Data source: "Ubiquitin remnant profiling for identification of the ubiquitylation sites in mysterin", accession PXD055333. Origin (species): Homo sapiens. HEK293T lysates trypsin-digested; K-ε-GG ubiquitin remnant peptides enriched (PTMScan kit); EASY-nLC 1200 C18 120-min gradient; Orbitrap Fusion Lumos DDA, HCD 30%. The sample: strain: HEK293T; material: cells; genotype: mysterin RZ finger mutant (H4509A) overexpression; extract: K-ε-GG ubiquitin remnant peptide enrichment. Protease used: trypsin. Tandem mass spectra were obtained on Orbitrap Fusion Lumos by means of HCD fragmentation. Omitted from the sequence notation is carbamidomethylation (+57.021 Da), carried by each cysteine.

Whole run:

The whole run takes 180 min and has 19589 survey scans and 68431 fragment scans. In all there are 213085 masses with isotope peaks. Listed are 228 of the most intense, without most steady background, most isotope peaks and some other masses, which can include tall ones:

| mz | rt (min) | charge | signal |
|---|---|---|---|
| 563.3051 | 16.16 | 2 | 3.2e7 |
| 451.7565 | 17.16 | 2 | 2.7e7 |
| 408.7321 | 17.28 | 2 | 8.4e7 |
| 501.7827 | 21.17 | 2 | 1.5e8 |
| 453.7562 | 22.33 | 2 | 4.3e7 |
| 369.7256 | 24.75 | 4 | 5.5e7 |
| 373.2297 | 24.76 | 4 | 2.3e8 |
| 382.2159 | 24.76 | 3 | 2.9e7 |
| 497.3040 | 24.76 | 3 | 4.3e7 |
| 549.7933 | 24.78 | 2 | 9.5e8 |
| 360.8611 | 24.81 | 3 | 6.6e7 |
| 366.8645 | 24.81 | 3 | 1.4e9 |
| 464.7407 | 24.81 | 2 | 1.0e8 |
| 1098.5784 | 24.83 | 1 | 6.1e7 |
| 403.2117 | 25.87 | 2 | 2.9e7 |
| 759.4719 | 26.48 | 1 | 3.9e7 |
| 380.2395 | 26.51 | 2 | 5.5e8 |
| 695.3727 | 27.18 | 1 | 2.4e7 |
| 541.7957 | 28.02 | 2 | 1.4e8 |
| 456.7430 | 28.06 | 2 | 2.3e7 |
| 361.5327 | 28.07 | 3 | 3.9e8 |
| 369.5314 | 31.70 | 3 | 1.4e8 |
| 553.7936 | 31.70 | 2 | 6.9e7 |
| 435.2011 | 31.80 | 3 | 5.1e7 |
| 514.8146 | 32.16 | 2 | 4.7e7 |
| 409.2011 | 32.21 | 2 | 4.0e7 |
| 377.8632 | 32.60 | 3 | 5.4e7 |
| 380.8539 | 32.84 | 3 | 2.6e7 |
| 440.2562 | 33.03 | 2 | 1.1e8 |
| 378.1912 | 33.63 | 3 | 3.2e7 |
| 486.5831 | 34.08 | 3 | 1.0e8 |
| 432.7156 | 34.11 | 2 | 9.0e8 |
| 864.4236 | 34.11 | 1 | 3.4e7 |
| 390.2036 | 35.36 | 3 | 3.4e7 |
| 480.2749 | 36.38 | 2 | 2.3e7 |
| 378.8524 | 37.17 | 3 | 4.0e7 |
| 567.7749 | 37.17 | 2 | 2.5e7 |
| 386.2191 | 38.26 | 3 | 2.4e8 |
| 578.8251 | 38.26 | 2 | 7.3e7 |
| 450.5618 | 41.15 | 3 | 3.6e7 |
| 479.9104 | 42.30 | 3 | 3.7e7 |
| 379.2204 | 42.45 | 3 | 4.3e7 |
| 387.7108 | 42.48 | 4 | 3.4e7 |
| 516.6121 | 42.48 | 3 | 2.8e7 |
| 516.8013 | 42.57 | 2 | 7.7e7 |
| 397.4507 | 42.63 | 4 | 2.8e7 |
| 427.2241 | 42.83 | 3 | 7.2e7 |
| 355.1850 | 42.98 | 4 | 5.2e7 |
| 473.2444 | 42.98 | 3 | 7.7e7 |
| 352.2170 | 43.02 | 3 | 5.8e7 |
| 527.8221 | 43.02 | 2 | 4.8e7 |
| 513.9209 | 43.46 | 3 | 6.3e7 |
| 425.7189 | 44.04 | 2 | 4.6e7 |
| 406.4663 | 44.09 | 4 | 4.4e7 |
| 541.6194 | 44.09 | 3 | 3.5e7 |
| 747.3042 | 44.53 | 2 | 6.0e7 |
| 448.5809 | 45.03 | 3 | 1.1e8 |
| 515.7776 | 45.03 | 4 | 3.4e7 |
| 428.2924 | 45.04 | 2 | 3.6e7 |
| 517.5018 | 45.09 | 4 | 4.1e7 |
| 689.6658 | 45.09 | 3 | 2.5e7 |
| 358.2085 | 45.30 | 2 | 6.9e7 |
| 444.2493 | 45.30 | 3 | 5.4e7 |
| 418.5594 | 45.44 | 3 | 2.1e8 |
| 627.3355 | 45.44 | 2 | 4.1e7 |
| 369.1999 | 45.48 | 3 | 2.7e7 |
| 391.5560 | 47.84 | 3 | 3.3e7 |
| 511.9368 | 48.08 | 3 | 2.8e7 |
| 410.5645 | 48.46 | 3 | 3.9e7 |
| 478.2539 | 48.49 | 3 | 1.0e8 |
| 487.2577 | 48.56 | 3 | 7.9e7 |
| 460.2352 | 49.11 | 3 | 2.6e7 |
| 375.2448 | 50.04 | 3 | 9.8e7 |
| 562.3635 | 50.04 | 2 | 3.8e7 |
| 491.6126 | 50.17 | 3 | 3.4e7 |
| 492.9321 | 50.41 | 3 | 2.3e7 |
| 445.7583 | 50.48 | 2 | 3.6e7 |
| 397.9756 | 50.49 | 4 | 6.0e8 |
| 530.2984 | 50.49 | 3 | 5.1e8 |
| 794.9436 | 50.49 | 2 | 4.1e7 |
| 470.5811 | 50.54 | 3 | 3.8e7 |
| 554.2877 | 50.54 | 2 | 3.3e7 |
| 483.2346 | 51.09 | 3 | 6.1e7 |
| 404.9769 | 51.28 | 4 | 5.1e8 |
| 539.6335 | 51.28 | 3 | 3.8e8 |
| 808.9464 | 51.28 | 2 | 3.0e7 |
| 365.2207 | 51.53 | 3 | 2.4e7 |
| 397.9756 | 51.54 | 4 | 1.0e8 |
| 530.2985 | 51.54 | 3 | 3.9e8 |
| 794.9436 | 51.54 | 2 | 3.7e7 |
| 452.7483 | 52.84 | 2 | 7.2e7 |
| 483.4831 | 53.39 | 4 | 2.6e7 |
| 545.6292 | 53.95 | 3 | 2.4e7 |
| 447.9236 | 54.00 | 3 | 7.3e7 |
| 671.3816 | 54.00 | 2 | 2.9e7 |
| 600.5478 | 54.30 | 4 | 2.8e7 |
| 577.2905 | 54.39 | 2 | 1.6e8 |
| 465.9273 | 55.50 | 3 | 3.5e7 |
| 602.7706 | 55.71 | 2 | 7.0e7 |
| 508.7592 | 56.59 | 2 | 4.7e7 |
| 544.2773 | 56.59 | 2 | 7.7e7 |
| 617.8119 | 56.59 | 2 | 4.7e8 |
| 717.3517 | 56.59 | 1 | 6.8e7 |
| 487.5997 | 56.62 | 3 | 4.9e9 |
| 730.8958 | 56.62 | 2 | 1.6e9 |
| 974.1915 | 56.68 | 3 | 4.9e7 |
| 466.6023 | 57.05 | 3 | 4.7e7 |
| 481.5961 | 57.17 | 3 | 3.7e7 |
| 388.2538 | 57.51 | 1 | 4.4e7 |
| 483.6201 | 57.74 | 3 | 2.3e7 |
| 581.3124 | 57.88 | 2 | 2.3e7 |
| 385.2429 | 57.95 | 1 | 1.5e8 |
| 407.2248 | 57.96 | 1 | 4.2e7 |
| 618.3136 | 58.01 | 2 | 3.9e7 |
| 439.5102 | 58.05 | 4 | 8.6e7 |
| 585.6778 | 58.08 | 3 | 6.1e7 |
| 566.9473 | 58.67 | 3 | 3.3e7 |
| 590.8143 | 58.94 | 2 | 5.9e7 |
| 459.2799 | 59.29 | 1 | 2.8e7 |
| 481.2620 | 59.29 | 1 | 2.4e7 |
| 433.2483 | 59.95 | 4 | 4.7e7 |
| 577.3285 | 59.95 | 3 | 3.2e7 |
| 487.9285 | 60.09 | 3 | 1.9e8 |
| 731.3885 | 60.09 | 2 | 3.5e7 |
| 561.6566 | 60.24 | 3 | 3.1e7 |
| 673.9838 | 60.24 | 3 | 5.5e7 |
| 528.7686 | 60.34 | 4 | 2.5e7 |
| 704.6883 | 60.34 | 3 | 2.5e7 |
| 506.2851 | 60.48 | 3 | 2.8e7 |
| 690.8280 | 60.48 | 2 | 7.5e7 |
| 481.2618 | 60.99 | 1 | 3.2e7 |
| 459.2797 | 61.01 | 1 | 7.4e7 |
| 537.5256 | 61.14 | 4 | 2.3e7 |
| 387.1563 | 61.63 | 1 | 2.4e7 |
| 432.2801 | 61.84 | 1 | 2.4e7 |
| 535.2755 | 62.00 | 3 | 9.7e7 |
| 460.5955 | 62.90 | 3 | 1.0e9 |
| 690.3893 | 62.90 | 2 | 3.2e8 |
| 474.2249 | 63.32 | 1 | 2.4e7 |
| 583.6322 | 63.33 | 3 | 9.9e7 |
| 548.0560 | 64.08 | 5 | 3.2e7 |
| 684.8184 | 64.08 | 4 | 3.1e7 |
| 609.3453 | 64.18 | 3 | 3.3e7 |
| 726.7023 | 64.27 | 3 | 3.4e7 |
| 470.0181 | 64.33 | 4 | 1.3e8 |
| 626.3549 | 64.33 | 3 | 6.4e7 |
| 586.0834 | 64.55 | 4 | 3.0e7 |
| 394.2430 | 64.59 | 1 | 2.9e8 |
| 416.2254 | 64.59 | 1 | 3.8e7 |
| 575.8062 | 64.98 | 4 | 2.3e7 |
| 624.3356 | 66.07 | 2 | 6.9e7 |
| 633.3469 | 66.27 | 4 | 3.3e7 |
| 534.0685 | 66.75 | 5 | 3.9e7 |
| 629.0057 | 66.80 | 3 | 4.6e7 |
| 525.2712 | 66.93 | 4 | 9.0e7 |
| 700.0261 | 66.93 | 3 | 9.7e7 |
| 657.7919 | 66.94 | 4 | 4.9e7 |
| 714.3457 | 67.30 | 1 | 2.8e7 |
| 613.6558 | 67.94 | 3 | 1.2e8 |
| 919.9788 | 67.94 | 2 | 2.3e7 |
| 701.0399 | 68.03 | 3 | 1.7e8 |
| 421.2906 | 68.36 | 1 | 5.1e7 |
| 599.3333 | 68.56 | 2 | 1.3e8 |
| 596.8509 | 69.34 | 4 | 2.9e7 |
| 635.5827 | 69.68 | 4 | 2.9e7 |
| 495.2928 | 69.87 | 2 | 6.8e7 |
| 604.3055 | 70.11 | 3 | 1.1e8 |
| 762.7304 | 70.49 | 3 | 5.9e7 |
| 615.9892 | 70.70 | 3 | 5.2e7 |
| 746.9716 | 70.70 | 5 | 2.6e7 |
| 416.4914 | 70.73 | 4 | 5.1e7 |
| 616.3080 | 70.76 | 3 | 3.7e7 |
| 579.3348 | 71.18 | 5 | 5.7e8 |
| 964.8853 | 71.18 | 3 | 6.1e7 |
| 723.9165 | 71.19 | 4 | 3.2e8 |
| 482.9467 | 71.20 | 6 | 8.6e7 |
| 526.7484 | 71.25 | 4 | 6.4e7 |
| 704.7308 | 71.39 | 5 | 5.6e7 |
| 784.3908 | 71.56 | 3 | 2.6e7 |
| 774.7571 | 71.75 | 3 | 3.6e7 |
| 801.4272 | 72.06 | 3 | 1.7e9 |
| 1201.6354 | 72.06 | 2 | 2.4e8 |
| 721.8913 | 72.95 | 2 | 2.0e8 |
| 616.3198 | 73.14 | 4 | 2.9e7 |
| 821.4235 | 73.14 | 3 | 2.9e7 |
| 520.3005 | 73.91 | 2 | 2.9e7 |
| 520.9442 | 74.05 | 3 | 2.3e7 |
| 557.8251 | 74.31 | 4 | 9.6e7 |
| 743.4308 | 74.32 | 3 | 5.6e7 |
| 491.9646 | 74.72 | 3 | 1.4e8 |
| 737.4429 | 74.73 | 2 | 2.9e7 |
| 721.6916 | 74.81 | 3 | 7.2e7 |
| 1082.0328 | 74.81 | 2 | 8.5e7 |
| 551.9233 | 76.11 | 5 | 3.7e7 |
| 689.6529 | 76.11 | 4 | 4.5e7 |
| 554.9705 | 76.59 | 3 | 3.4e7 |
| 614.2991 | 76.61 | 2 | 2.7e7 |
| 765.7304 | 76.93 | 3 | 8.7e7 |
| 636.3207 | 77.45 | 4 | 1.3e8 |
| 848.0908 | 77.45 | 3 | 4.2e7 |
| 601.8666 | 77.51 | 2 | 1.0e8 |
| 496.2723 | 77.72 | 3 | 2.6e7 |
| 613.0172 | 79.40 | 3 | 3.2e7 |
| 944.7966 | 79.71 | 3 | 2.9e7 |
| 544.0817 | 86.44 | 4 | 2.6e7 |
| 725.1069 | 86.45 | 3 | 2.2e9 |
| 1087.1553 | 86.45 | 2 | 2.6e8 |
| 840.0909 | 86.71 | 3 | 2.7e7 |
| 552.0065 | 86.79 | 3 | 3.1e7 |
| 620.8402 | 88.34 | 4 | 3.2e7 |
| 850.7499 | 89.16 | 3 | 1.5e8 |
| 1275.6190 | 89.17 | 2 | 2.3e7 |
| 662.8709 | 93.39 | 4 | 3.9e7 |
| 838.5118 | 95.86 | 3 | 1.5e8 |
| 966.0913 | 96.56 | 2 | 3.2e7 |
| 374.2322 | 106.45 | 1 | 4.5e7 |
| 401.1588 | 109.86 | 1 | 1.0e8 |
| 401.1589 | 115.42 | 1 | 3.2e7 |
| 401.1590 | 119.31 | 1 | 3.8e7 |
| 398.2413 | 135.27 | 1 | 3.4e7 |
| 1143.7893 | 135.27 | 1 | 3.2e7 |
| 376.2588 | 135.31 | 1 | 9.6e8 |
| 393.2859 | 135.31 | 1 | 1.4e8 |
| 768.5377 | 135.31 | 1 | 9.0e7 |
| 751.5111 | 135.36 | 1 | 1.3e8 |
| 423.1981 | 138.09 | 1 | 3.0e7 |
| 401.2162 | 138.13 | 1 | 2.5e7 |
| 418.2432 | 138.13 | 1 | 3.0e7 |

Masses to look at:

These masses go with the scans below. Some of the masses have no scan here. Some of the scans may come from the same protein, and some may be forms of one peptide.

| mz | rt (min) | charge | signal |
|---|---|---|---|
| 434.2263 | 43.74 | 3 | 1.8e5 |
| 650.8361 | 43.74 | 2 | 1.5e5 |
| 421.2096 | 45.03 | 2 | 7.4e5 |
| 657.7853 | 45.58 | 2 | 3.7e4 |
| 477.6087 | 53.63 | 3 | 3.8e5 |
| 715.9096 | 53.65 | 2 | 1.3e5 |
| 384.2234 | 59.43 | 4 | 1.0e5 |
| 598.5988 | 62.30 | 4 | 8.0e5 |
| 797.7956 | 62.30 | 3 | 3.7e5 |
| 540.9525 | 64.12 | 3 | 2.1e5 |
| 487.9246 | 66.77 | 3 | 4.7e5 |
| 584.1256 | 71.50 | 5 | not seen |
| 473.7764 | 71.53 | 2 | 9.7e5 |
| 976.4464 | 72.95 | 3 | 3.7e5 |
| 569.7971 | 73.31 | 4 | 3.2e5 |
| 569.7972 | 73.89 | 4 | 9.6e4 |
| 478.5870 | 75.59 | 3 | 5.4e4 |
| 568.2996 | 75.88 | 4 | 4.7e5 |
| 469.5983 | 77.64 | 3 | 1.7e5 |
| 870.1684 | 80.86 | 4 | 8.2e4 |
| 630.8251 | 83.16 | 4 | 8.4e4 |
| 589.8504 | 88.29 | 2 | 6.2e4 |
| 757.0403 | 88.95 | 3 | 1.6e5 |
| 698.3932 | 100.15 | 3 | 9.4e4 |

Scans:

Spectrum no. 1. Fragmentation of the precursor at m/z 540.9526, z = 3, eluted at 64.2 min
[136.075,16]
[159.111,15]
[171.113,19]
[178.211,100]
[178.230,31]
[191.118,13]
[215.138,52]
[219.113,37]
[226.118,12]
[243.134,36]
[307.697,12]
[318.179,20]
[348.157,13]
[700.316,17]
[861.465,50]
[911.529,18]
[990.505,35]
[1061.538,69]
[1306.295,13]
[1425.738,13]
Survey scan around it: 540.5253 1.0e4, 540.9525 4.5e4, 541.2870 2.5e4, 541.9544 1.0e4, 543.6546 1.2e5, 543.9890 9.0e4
Match: IEFAVAEGAK[+114.0429]NVMK
Certainty: 65%
Other contenders: IEFAVAEGAKNVMK[+114.0429], 20%
What each peak is, assuming the first: y7 at 861.465; y8 at 990.505; y9 at 1061.538; b2 at 243.134; a2 at 215.138; AV internal at 171.113; FA-CO internal at 191.118; FA internal at 219.113; FAV internal at 318.179; EFA internal at 348.157

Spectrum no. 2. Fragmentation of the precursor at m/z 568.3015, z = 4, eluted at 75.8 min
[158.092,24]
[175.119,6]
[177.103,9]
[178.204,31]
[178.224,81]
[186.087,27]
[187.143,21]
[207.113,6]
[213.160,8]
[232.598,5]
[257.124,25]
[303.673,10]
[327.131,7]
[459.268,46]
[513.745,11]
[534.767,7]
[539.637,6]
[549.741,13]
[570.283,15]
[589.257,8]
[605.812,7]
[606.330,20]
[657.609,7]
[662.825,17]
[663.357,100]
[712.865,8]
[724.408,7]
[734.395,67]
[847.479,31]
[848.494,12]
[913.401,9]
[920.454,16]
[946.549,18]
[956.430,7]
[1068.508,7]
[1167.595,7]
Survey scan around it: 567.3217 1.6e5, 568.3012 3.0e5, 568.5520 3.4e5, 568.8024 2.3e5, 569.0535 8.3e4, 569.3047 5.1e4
Match: NAAYYSPHGHILVLAGFGNLR
Certainty: 99%
What each peak is: y1 at 175.119; y4 at 459.268; y5 at 606.330; y5^2 at 303.673; y6 at 663.357; y7 at 734.395; y8 at 847.479; y9 at 946.549; b2 at 186.087; b3 at 257.124; b10^2 at 549.741; b12^2 at 662.825; a2 at 158.092; LV internal at 213.160; YY internal at 327.131

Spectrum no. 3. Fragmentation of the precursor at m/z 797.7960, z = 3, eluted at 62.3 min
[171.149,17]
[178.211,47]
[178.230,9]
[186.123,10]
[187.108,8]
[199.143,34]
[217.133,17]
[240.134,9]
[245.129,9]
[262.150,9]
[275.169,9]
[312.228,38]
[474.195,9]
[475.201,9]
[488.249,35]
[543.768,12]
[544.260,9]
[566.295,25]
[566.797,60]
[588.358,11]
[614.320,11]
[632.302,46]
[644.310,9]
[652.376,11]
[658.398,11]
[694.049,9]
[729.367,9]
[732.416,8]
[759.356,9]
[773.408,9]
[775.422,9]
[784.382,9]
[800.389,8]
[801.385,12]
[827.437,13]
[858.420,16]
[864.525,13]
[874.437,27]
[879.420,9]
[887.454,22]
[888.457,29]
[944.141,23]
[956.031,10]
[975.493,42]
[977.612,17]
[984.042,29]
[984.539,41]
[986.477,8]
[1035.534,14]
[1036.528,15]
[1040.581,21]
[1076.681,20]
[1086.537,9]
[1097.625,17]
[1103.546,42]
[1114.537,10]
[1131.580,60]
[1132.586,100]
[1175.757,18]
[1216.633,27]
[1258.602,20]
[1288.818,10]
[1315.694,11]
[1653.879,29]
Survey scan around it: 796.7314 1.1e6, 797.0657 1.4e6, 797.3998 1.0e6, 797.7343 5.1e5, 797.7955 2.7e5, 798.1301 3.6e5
Match: VVIIGAGKPAAVVLQTK[+114.0429]GSPESR
Certainty: 99%
What each peak is: y2 at 262.150; y4 at 488.249; y6 at 632.302; y7 at 874.437; y8 at 975.493; y9 at 1103.546; y10 at 1216.633; y11 at 1315.694; y15 at 1653.879; y15^2 at 827.437; y19^2 at 984.042; y20^2 at 1040.581; b2 at 199.143; b3 at 312.228; b11 at 977.612; b12 at 1076.681; b13 at 1175.757; b14 at 1288.818; y9-NH3 at 1086.537; y9-NH3^2 at 543.768; a2 at 171.149; PAA internal at 240.134; y19^2 isotope at 984.539

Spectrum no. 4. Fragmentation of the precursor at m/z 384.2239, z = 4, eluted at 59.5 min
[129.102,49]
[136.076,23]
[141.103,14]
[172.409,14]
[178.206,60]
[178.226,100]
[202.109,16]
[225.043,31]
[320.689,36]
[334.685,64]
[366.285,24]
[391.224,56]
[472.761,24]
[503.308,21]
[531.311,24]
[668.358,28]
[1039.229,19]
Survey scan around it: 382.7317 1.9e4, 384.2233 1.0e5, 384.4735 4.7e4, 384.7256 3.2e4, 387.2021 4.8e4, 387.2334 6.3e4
Match: RLNFHLYMALKK
Certainty: 90%
What each peak is: b4 at 531.311; b5 at 668.358; b5^2 at 334.685; b6^2 at 391.224; b7^2 at 472.761; y1-H2O at 129.102; a4 at 503.308; immonium Y at 136.076

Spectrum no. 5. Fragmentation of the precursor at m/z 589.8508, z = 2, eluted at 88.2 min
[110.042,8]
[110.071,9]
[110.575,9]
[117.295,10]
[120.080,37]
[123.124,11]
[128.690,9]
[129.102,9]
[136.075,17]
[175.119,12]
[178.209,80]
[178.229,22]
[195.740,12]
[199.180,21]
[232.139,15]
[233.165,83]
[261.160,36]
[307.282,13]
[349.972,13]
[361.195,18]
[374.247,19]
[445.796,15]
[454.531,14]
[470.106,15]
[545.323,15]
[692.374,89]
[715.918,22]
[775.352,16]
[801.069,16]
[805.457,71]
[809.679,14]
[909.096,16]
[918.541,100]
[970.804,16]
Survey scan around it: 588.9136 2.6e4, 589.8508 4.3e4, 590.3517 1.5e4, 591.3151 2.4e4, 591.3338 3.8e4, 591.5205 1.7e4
Match: FIIIFEQIR
Certainty: 75%
What each peak is: y1 at 175.119; y5 at 692.374; y6 at 805.457; y7 at 918.541; b2 at 261.160; b3 at 374.247; a2 at 233.165; immonium F at 120.080

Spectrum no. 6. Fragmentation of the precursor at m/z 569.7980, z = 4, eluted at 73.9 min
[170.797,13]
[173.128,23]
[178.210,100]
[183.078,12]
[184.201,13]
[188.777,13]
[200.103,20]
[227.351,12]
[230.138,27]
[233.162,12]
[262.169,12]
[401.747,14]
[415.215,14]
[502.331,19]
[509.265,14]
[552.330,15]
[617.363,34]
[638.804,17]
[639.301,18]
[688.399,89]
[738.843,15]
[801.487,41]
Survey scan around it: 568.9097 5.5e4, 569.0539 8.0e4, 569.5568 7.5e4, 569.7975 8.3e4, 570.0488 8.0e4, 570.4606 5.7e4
Match: AQGWQGLKEYDQALADLK[+114.0429]K
Certainty: 90%
What each peak is: y3 at 502.331; y4 at 617.363; y5 at 688.399; y5^3 at 230.138; y6 at 801.487; b2 at 200.103; b11^2 at 638.804; b2-NH3 at 183.078; b11^2 isotope at 639.301

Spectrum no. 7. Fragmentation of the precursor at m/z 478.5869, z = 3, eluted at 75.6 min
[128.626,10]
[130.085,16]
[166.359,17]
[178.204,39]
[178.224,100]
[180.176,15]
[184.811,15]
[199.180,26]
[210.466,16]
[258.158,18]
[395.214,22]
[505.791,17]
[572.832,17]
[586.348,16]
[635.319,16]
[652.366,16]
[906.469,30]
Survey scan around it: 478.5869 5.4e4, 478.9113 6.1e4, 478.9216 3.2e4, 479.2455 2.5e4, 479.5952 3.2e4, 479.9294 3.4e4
Match: LIDWSALMDK[+114.0429]K
Certainty: 50%
Other contenders: LIDWSALMDKK[+114.0429], 10%
What each peak is, assuming the first: y4 at 635.319; y7 at 906.469; y1-NH3 at 130.085; a2 at 199.180

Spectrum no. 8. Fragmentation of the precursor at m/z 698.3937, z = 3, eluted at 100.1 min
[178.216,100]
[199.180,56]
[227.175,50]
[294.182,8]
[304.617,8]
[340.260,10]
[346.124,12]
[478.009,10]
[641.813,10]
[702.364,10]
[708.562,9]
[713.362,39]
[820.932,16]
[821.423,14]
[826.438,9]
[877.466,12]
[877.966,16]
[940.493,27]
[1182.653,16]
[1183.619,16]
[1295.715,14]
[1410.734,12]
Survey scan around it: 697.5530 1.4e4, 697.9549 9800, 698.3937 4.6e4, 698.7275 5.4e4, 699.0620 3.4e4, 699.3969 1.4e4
Match: ILLITEDLK[+114.0429]NIGNTFFK
Certainty: 99%
What each peak is: y2 at 294.182; y6 at 713.362; y7 at 826.438; y8 at 940.493; y10 at 1295.715; y11 at 1410.734; y13^2 at 820.932; y14^2 at 877.466; b2 at 227.175; b3 at 340.260; a2 at 199.180; TED internal at 346.124; y14^2 isotope at 877.966

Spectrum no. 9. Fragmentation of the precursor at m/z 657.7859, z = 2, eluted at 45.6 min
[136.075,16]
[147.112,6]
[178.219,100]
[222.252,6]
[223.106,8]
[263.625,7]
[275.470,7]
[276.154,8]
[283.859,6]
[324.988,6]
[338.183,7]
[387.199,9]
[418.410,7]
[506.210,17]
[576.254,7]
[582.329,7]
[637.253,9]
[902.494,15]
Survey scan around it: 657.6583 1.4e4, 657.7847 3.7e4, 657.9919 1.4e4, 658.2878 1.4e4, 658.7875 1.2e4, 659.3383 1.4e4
Match: no peptide assigned

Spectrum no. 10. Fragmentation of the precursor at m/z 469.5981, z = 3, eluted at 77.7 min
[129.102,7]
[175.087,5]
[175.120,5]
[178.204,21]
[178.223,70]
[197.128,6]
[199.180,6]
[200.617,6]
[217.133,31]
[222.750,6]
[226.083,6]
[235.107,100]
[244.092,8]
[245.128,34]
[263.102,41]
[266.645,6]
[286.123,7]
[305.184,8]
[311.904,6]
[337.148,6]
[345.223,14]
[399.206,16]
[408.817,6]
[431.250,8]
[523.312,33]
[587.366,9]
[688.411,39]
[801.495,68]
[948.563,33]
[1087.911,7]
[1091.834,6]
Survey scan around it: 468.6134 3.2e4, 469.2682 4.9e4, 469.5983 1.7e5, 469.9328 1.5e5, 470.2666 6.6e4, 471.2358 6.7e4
Match: DFVPFITK[+114.0429]GLR
Certainty: 99%
What each peak is: y1 at 175.120; y3 at 345.223; y4 at 587.366; y5 at 688.411; y6 at 801.495; y7 at 948.563; y8^2 at 523.312; b2 at 263.102; a2 at 235.107; VP internal at 197.128; PF-CO internal at 217.133; PF internal at 245.128

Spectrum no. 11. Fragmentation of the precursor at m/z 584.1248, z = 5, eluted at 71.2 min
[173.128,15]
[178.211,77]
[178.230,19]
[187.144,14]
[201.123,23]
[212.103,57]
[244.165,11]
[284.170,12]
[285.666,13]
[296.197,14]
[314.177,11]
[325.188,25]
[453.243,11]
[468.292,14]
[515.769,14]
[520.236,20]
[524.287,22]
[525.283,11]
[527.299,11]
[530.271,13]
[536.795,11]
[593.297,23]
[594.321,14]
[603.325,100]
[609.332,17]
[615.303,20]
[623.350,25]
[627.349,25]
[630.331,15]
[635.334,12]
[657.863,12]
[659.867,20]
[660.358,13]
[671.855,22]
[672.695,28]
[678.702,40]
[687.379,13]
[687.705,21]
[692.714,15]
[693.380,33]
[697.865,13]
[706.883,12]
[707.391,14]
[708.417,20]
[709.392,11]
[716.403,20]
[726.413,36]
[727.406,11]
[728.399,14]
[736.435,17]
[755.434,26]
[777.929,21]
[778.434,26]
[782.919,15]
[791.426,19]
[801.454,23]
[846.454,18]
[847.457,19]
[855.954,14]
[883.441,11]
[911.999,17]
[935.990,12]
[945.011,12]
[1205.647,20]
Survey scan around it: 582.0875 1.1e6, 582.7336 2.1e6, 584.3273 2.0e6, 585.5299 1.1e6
Match: no confident match

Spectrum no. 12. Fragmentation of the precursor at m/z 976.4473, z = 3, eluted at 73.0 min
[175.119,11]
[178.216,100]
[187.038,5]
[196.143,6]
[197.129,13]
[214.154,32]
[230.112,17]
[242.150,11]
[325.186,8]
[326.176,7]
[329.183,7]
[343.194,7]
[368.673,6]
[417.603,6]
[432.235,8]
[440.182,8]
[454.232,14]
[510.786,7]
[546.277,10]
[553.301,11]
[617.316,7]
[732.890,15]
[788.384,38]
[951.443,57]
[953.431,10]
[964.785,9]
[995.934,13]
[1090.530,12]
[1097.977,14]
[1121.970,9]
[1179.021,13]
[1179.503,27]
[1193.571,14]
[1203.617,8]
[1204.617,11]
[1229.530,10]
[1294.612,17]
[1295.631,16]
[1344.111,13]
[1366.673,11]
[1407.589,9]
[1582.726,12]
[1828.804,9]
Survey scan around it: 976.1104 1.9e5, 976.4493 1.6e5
Match: none found

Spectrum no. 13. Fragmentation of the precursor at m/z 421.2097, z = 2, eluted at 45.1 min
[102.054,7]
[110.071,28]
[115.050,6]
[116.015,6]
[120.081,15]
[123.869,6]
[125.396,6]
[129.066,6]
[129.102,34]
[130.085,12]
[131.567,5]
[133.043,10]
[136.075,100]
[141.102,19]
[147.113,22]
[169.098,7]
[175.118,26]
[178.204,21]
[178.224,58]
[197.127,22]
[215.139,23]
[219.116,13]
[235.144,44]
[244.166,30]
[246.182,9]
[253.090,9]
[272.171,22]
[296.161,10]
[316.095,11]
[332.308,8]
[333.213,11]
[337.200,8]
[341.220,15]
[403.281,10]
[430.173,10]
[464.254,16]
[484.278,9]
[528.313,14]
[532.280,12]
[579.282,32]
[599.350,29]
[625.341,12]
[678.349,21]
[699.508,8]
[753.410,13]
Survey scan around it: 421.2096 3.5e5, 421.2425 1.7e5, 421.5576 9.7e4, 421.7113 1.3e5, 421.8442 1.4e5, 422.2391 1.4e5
Match: YVDMSVK
Certainty: 98%
What each peak is: y1 at 147.113; y2 at 246.182; y3 at 333.213; y4 at 464.254; y5 at 579.282; y6 at 678.349; y1-H2O at 129.102; y1-NH3 at 130.085; a2 at 235.144; immonium Y at 136.075

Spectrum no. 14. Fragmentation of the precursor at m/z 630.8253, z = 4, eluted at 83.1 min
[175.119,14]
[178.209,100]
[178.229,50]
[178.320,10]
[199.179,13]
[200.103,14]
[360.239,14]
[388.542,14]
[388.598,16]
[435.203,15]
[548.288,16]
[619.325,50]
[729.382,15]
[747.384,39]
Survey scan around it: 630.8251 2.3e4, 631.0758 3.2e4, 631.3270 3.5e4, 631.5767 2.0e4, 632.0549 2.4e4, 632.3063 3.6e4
Match: AQSIHPAK[+114.0429]DGWIQNLQALMER
Certainty: 90%
What each peak is: y1 at 175.119; y3 at 435.203; y4 at 548.288; y5 at 619.325; y6 at 747.384; b2 at 200.103

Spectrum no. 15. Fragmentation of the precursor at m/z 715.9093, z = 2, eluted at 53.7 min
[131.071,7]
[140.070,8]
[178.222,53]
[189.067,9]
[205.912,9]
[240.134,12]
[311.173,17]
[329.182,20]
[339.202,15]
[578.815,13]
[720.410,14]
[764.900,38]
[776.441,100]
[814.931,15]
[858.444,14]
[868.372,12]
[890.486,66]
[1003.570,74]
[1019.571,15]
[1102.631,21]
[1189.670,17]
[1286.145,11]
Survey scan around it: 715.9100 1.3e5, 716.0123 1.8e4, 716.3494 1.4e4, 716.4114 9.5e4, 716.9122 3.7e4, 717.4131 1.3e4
Match: VAASVLNPYVK[+114.0429]R
Certainty: 90%
What each peak is: y5 at 776.441; y6 at 890.486; y7 at 1003.570; y8 at 1102.631; y9 at 1189.670; b4 at 329.182; b4-H2O at 311.173

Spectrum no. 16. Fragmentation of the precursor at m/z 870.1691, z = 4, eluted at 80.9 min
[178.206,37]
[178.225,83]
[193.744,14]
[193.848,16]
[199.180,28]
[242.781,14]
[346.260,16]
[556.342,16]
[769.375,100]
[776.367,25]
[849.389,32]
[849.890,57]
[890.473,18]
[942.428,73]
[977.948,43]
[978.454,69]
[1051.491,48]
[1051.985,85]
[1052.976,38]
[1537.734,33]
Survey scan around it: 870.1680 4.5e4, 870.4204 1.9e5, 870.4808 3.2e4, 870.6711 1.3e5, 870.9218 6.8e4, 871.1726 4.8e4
Match: LISK[+114.0429]PVASDSTYFAWCPDGEHILTATCAPR
Certainty: 60%
What each peak is: y7 at 776.367; y14 at 1537.734; y14^2 at 769.375; y15^2 at 849.389; y16^2 at 942.428; y17^2 at 977.948; y18^2 at 1051.491; b4 at 556.342; a2 at 199.180; y15^2 isotope at 849.890; y17^2 isotope at 978.454; y18^2 isotope at 1051.985

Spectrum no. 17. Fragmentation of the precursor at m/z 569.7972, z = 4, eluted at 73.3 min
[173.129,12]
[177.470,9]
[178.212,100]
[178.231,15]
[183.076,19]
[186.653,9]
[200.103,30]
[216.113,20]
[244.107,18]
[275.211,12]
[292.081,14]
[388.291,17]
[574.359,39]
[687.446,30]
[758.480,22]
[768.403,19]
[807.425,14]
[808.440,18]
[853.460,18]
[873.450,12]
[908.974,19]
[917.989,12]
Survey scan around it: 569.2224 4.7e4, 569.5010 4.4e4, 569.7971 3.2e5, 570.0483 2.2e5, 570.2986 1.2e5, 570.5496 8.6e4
Match: AQGWQGLK[+114.0429]EYDQALADLKK
Certainty: 90%
What each peak is: y2 at 275.211; y3 at 388.291; y5 at 574.359; y6 at 687.446; y7 at 758.480; y12^2 at 768.403; y14^2 at 853.460; b2 at 200.103; y15-NH3^2 at 908.974; b2-NH3 at 183.076; GW-CO internal at 216.113; GW internal at 244.107

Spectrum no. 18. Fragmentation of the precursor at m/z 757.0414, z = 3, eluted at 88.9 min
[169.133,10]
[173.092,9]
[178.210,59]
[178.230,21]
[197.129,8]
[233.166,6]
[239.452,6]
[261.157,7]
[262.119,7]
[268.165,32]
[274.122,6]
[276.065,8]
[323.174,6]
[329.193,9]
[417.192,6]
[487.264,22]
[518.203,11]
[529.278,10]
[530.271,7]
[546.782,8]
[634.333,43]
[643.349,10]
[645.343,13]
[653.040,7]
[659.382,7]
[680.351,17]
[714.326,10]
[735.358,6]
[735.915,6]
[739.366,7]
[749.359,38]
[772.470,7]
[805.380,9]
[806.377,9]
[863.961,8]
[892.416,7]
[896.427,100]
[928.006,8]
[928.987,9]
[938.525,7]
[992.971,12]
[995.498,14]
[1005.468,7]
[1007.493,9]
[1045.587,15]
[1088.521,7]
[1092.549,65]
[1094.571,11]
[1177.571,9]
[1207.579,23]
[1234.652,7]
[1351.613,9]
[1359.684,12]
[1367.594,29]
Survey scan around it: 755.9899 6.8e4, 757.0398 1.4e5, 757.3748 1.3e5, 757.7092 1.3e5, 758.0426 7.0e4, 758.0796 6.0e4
Match: ATIFNLK[+114.0429]CDPVFDFGTGPR
Certainty: 99%
What each peak is: y3 at 329.193; y5 at 487.264; y6 at 634.333; y7 at 749.359; y8 at 896.427; y9 at 995.498; y10 at 1092.549; y10^2 at 546.782; y11 at 1207.579; y13^2 at 805.380; b2 at 173.092; b9 at 1177.571; b3-H2O at 268.165; b5-H2O at 529.278; b6-NH3 at 643.349; PV-CO internal at 169.133; PV internal at 197.129; FN internal at 262.119; CD internal at 276.065; K[+114.0429]CD internal at 518.203

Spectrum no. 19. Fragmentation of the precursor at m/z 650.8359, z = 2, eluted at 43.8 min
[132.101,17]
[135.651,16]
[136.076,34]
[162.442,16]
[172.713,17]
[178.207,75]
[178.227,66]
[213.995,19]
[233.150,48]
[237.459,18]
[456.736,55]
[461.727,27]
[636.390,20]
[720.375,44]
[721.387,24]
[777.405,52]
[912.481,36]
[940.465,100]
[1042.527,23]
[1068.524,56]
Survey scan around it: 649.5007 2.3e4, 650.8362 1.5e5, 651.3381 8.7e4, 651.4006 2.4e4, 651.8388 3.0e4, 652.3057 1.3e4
Match: RK[+114.0429]SYAGYQTL
Certainty: 99%
What each peak is: y1 at 132.101; y2 at 233.150; b5 at 720.375; b6 at 777.405; b7 at 940.465; b8 at 1068.524; b7-H2O^2 at 461.727; immonium Y at 136.076

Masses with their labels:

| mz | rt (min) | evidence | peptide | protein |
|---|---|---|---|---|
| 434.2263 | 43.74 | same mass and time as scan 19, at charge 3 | RK[+114.0429]SYAGYQTL | LAMP2 |
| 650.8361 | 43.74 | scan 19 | RK[+114.0429]SYAGYQTL | LAMP2 |
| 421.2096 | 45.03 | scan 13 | YVDMSVK | ATP5PO |
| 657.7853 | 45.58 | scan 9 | unassigned | - |
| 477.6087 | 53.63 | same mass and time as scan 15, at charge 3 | VAASVLNPYVK[+114.0429]R | ATP5PO |
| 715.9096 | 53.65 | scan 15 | VAASVLNPYVK[+114.0429]R | ATP5PO |
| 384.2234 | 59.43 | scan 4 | RLNFHLYMALKK | BYSL |
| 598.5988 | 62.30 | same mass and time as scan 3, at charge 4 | VVIIGAGKPAAVVLQTK[+114.0429]GSPESR | GANAB |
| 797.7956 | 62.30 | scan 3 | VVIIGAGKPAAVVLQTK[+114.0429]GSPESR | GANAB |
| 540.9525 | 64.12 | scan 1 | IEFAVAEGAK[+114.0429]NVMK (site uncertain) | PKN2 |
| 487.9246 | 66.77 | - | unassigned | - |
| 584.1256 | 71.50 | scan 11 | unassigned | - |
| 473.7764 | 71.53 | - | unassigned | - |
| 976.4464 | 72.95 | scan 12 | unassigned | - |
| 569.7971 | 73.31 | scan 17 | AQGWQGLK[+114.0429]EYDQALADLKK | PPID |
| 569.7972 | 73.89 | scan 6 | AQGWQGLKEYDQALADLK[+114.0429]K | PPID |
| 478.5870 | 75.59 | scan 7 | LIDWSALMDK[+114.0429]K (uncertain) | PKN2, if the peptide is right |
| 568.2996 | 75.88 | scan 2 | NAAYYSPHGHILVLAGFGNLR | EIF2A |
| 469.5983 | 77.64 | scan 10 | DFVPFITK[+114.0429]GLR | TSC2 |
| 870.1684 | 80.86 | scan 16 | LISK[+114.0429]PVASDSTYFAWCPDGEHILTATCAPR (uncertain) | EIF2A, if the peptide is right |
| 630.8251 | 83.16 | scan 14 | AQSIHPAK[+114.0429]DGWIQNLQALMER | TSC2 |
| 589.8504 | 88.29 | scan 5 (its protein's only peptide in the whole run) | FIIIFEQIR (uncertain) | SOAT1, if the peptide is right (rests on one peptide) |
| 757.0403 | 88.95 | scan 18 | ATIFNLK[+114.0429]CDPVFDFGTGPR | EIF2A |
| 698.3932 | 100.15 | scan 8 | ILLITEDLK[+114.0429]NIGNTFFK | PPID |

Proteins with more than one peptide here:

- Scans 2 and 18: 2 peptides of Eukaryotic translation initiation factor 2A (EIF2A, Q9BY44). These scans cover residues 299-338 of its 585 residues. Scan 16 may belong here too.
- Scans 6, 8 and 17: 2 peptides of Peptidyl-prolyl cis-trans isomerase D (PPID, Q08752). These scans cover residues 219-235 and 314-332 of its 370 residues.
- Scans 10 and 14: 2 peptides of Tuberin (TSC2, P49815). These scans cover residues 431-451 and 907-917 of its 1807 residues.
- Scans 13 and 15: 2 peptides of ATP synthase peripheral stalk subunit OSCP, mitochondrial (ATP5PO, P48047). These scans cover residues 74-85 and 193-199 of its 213 residues.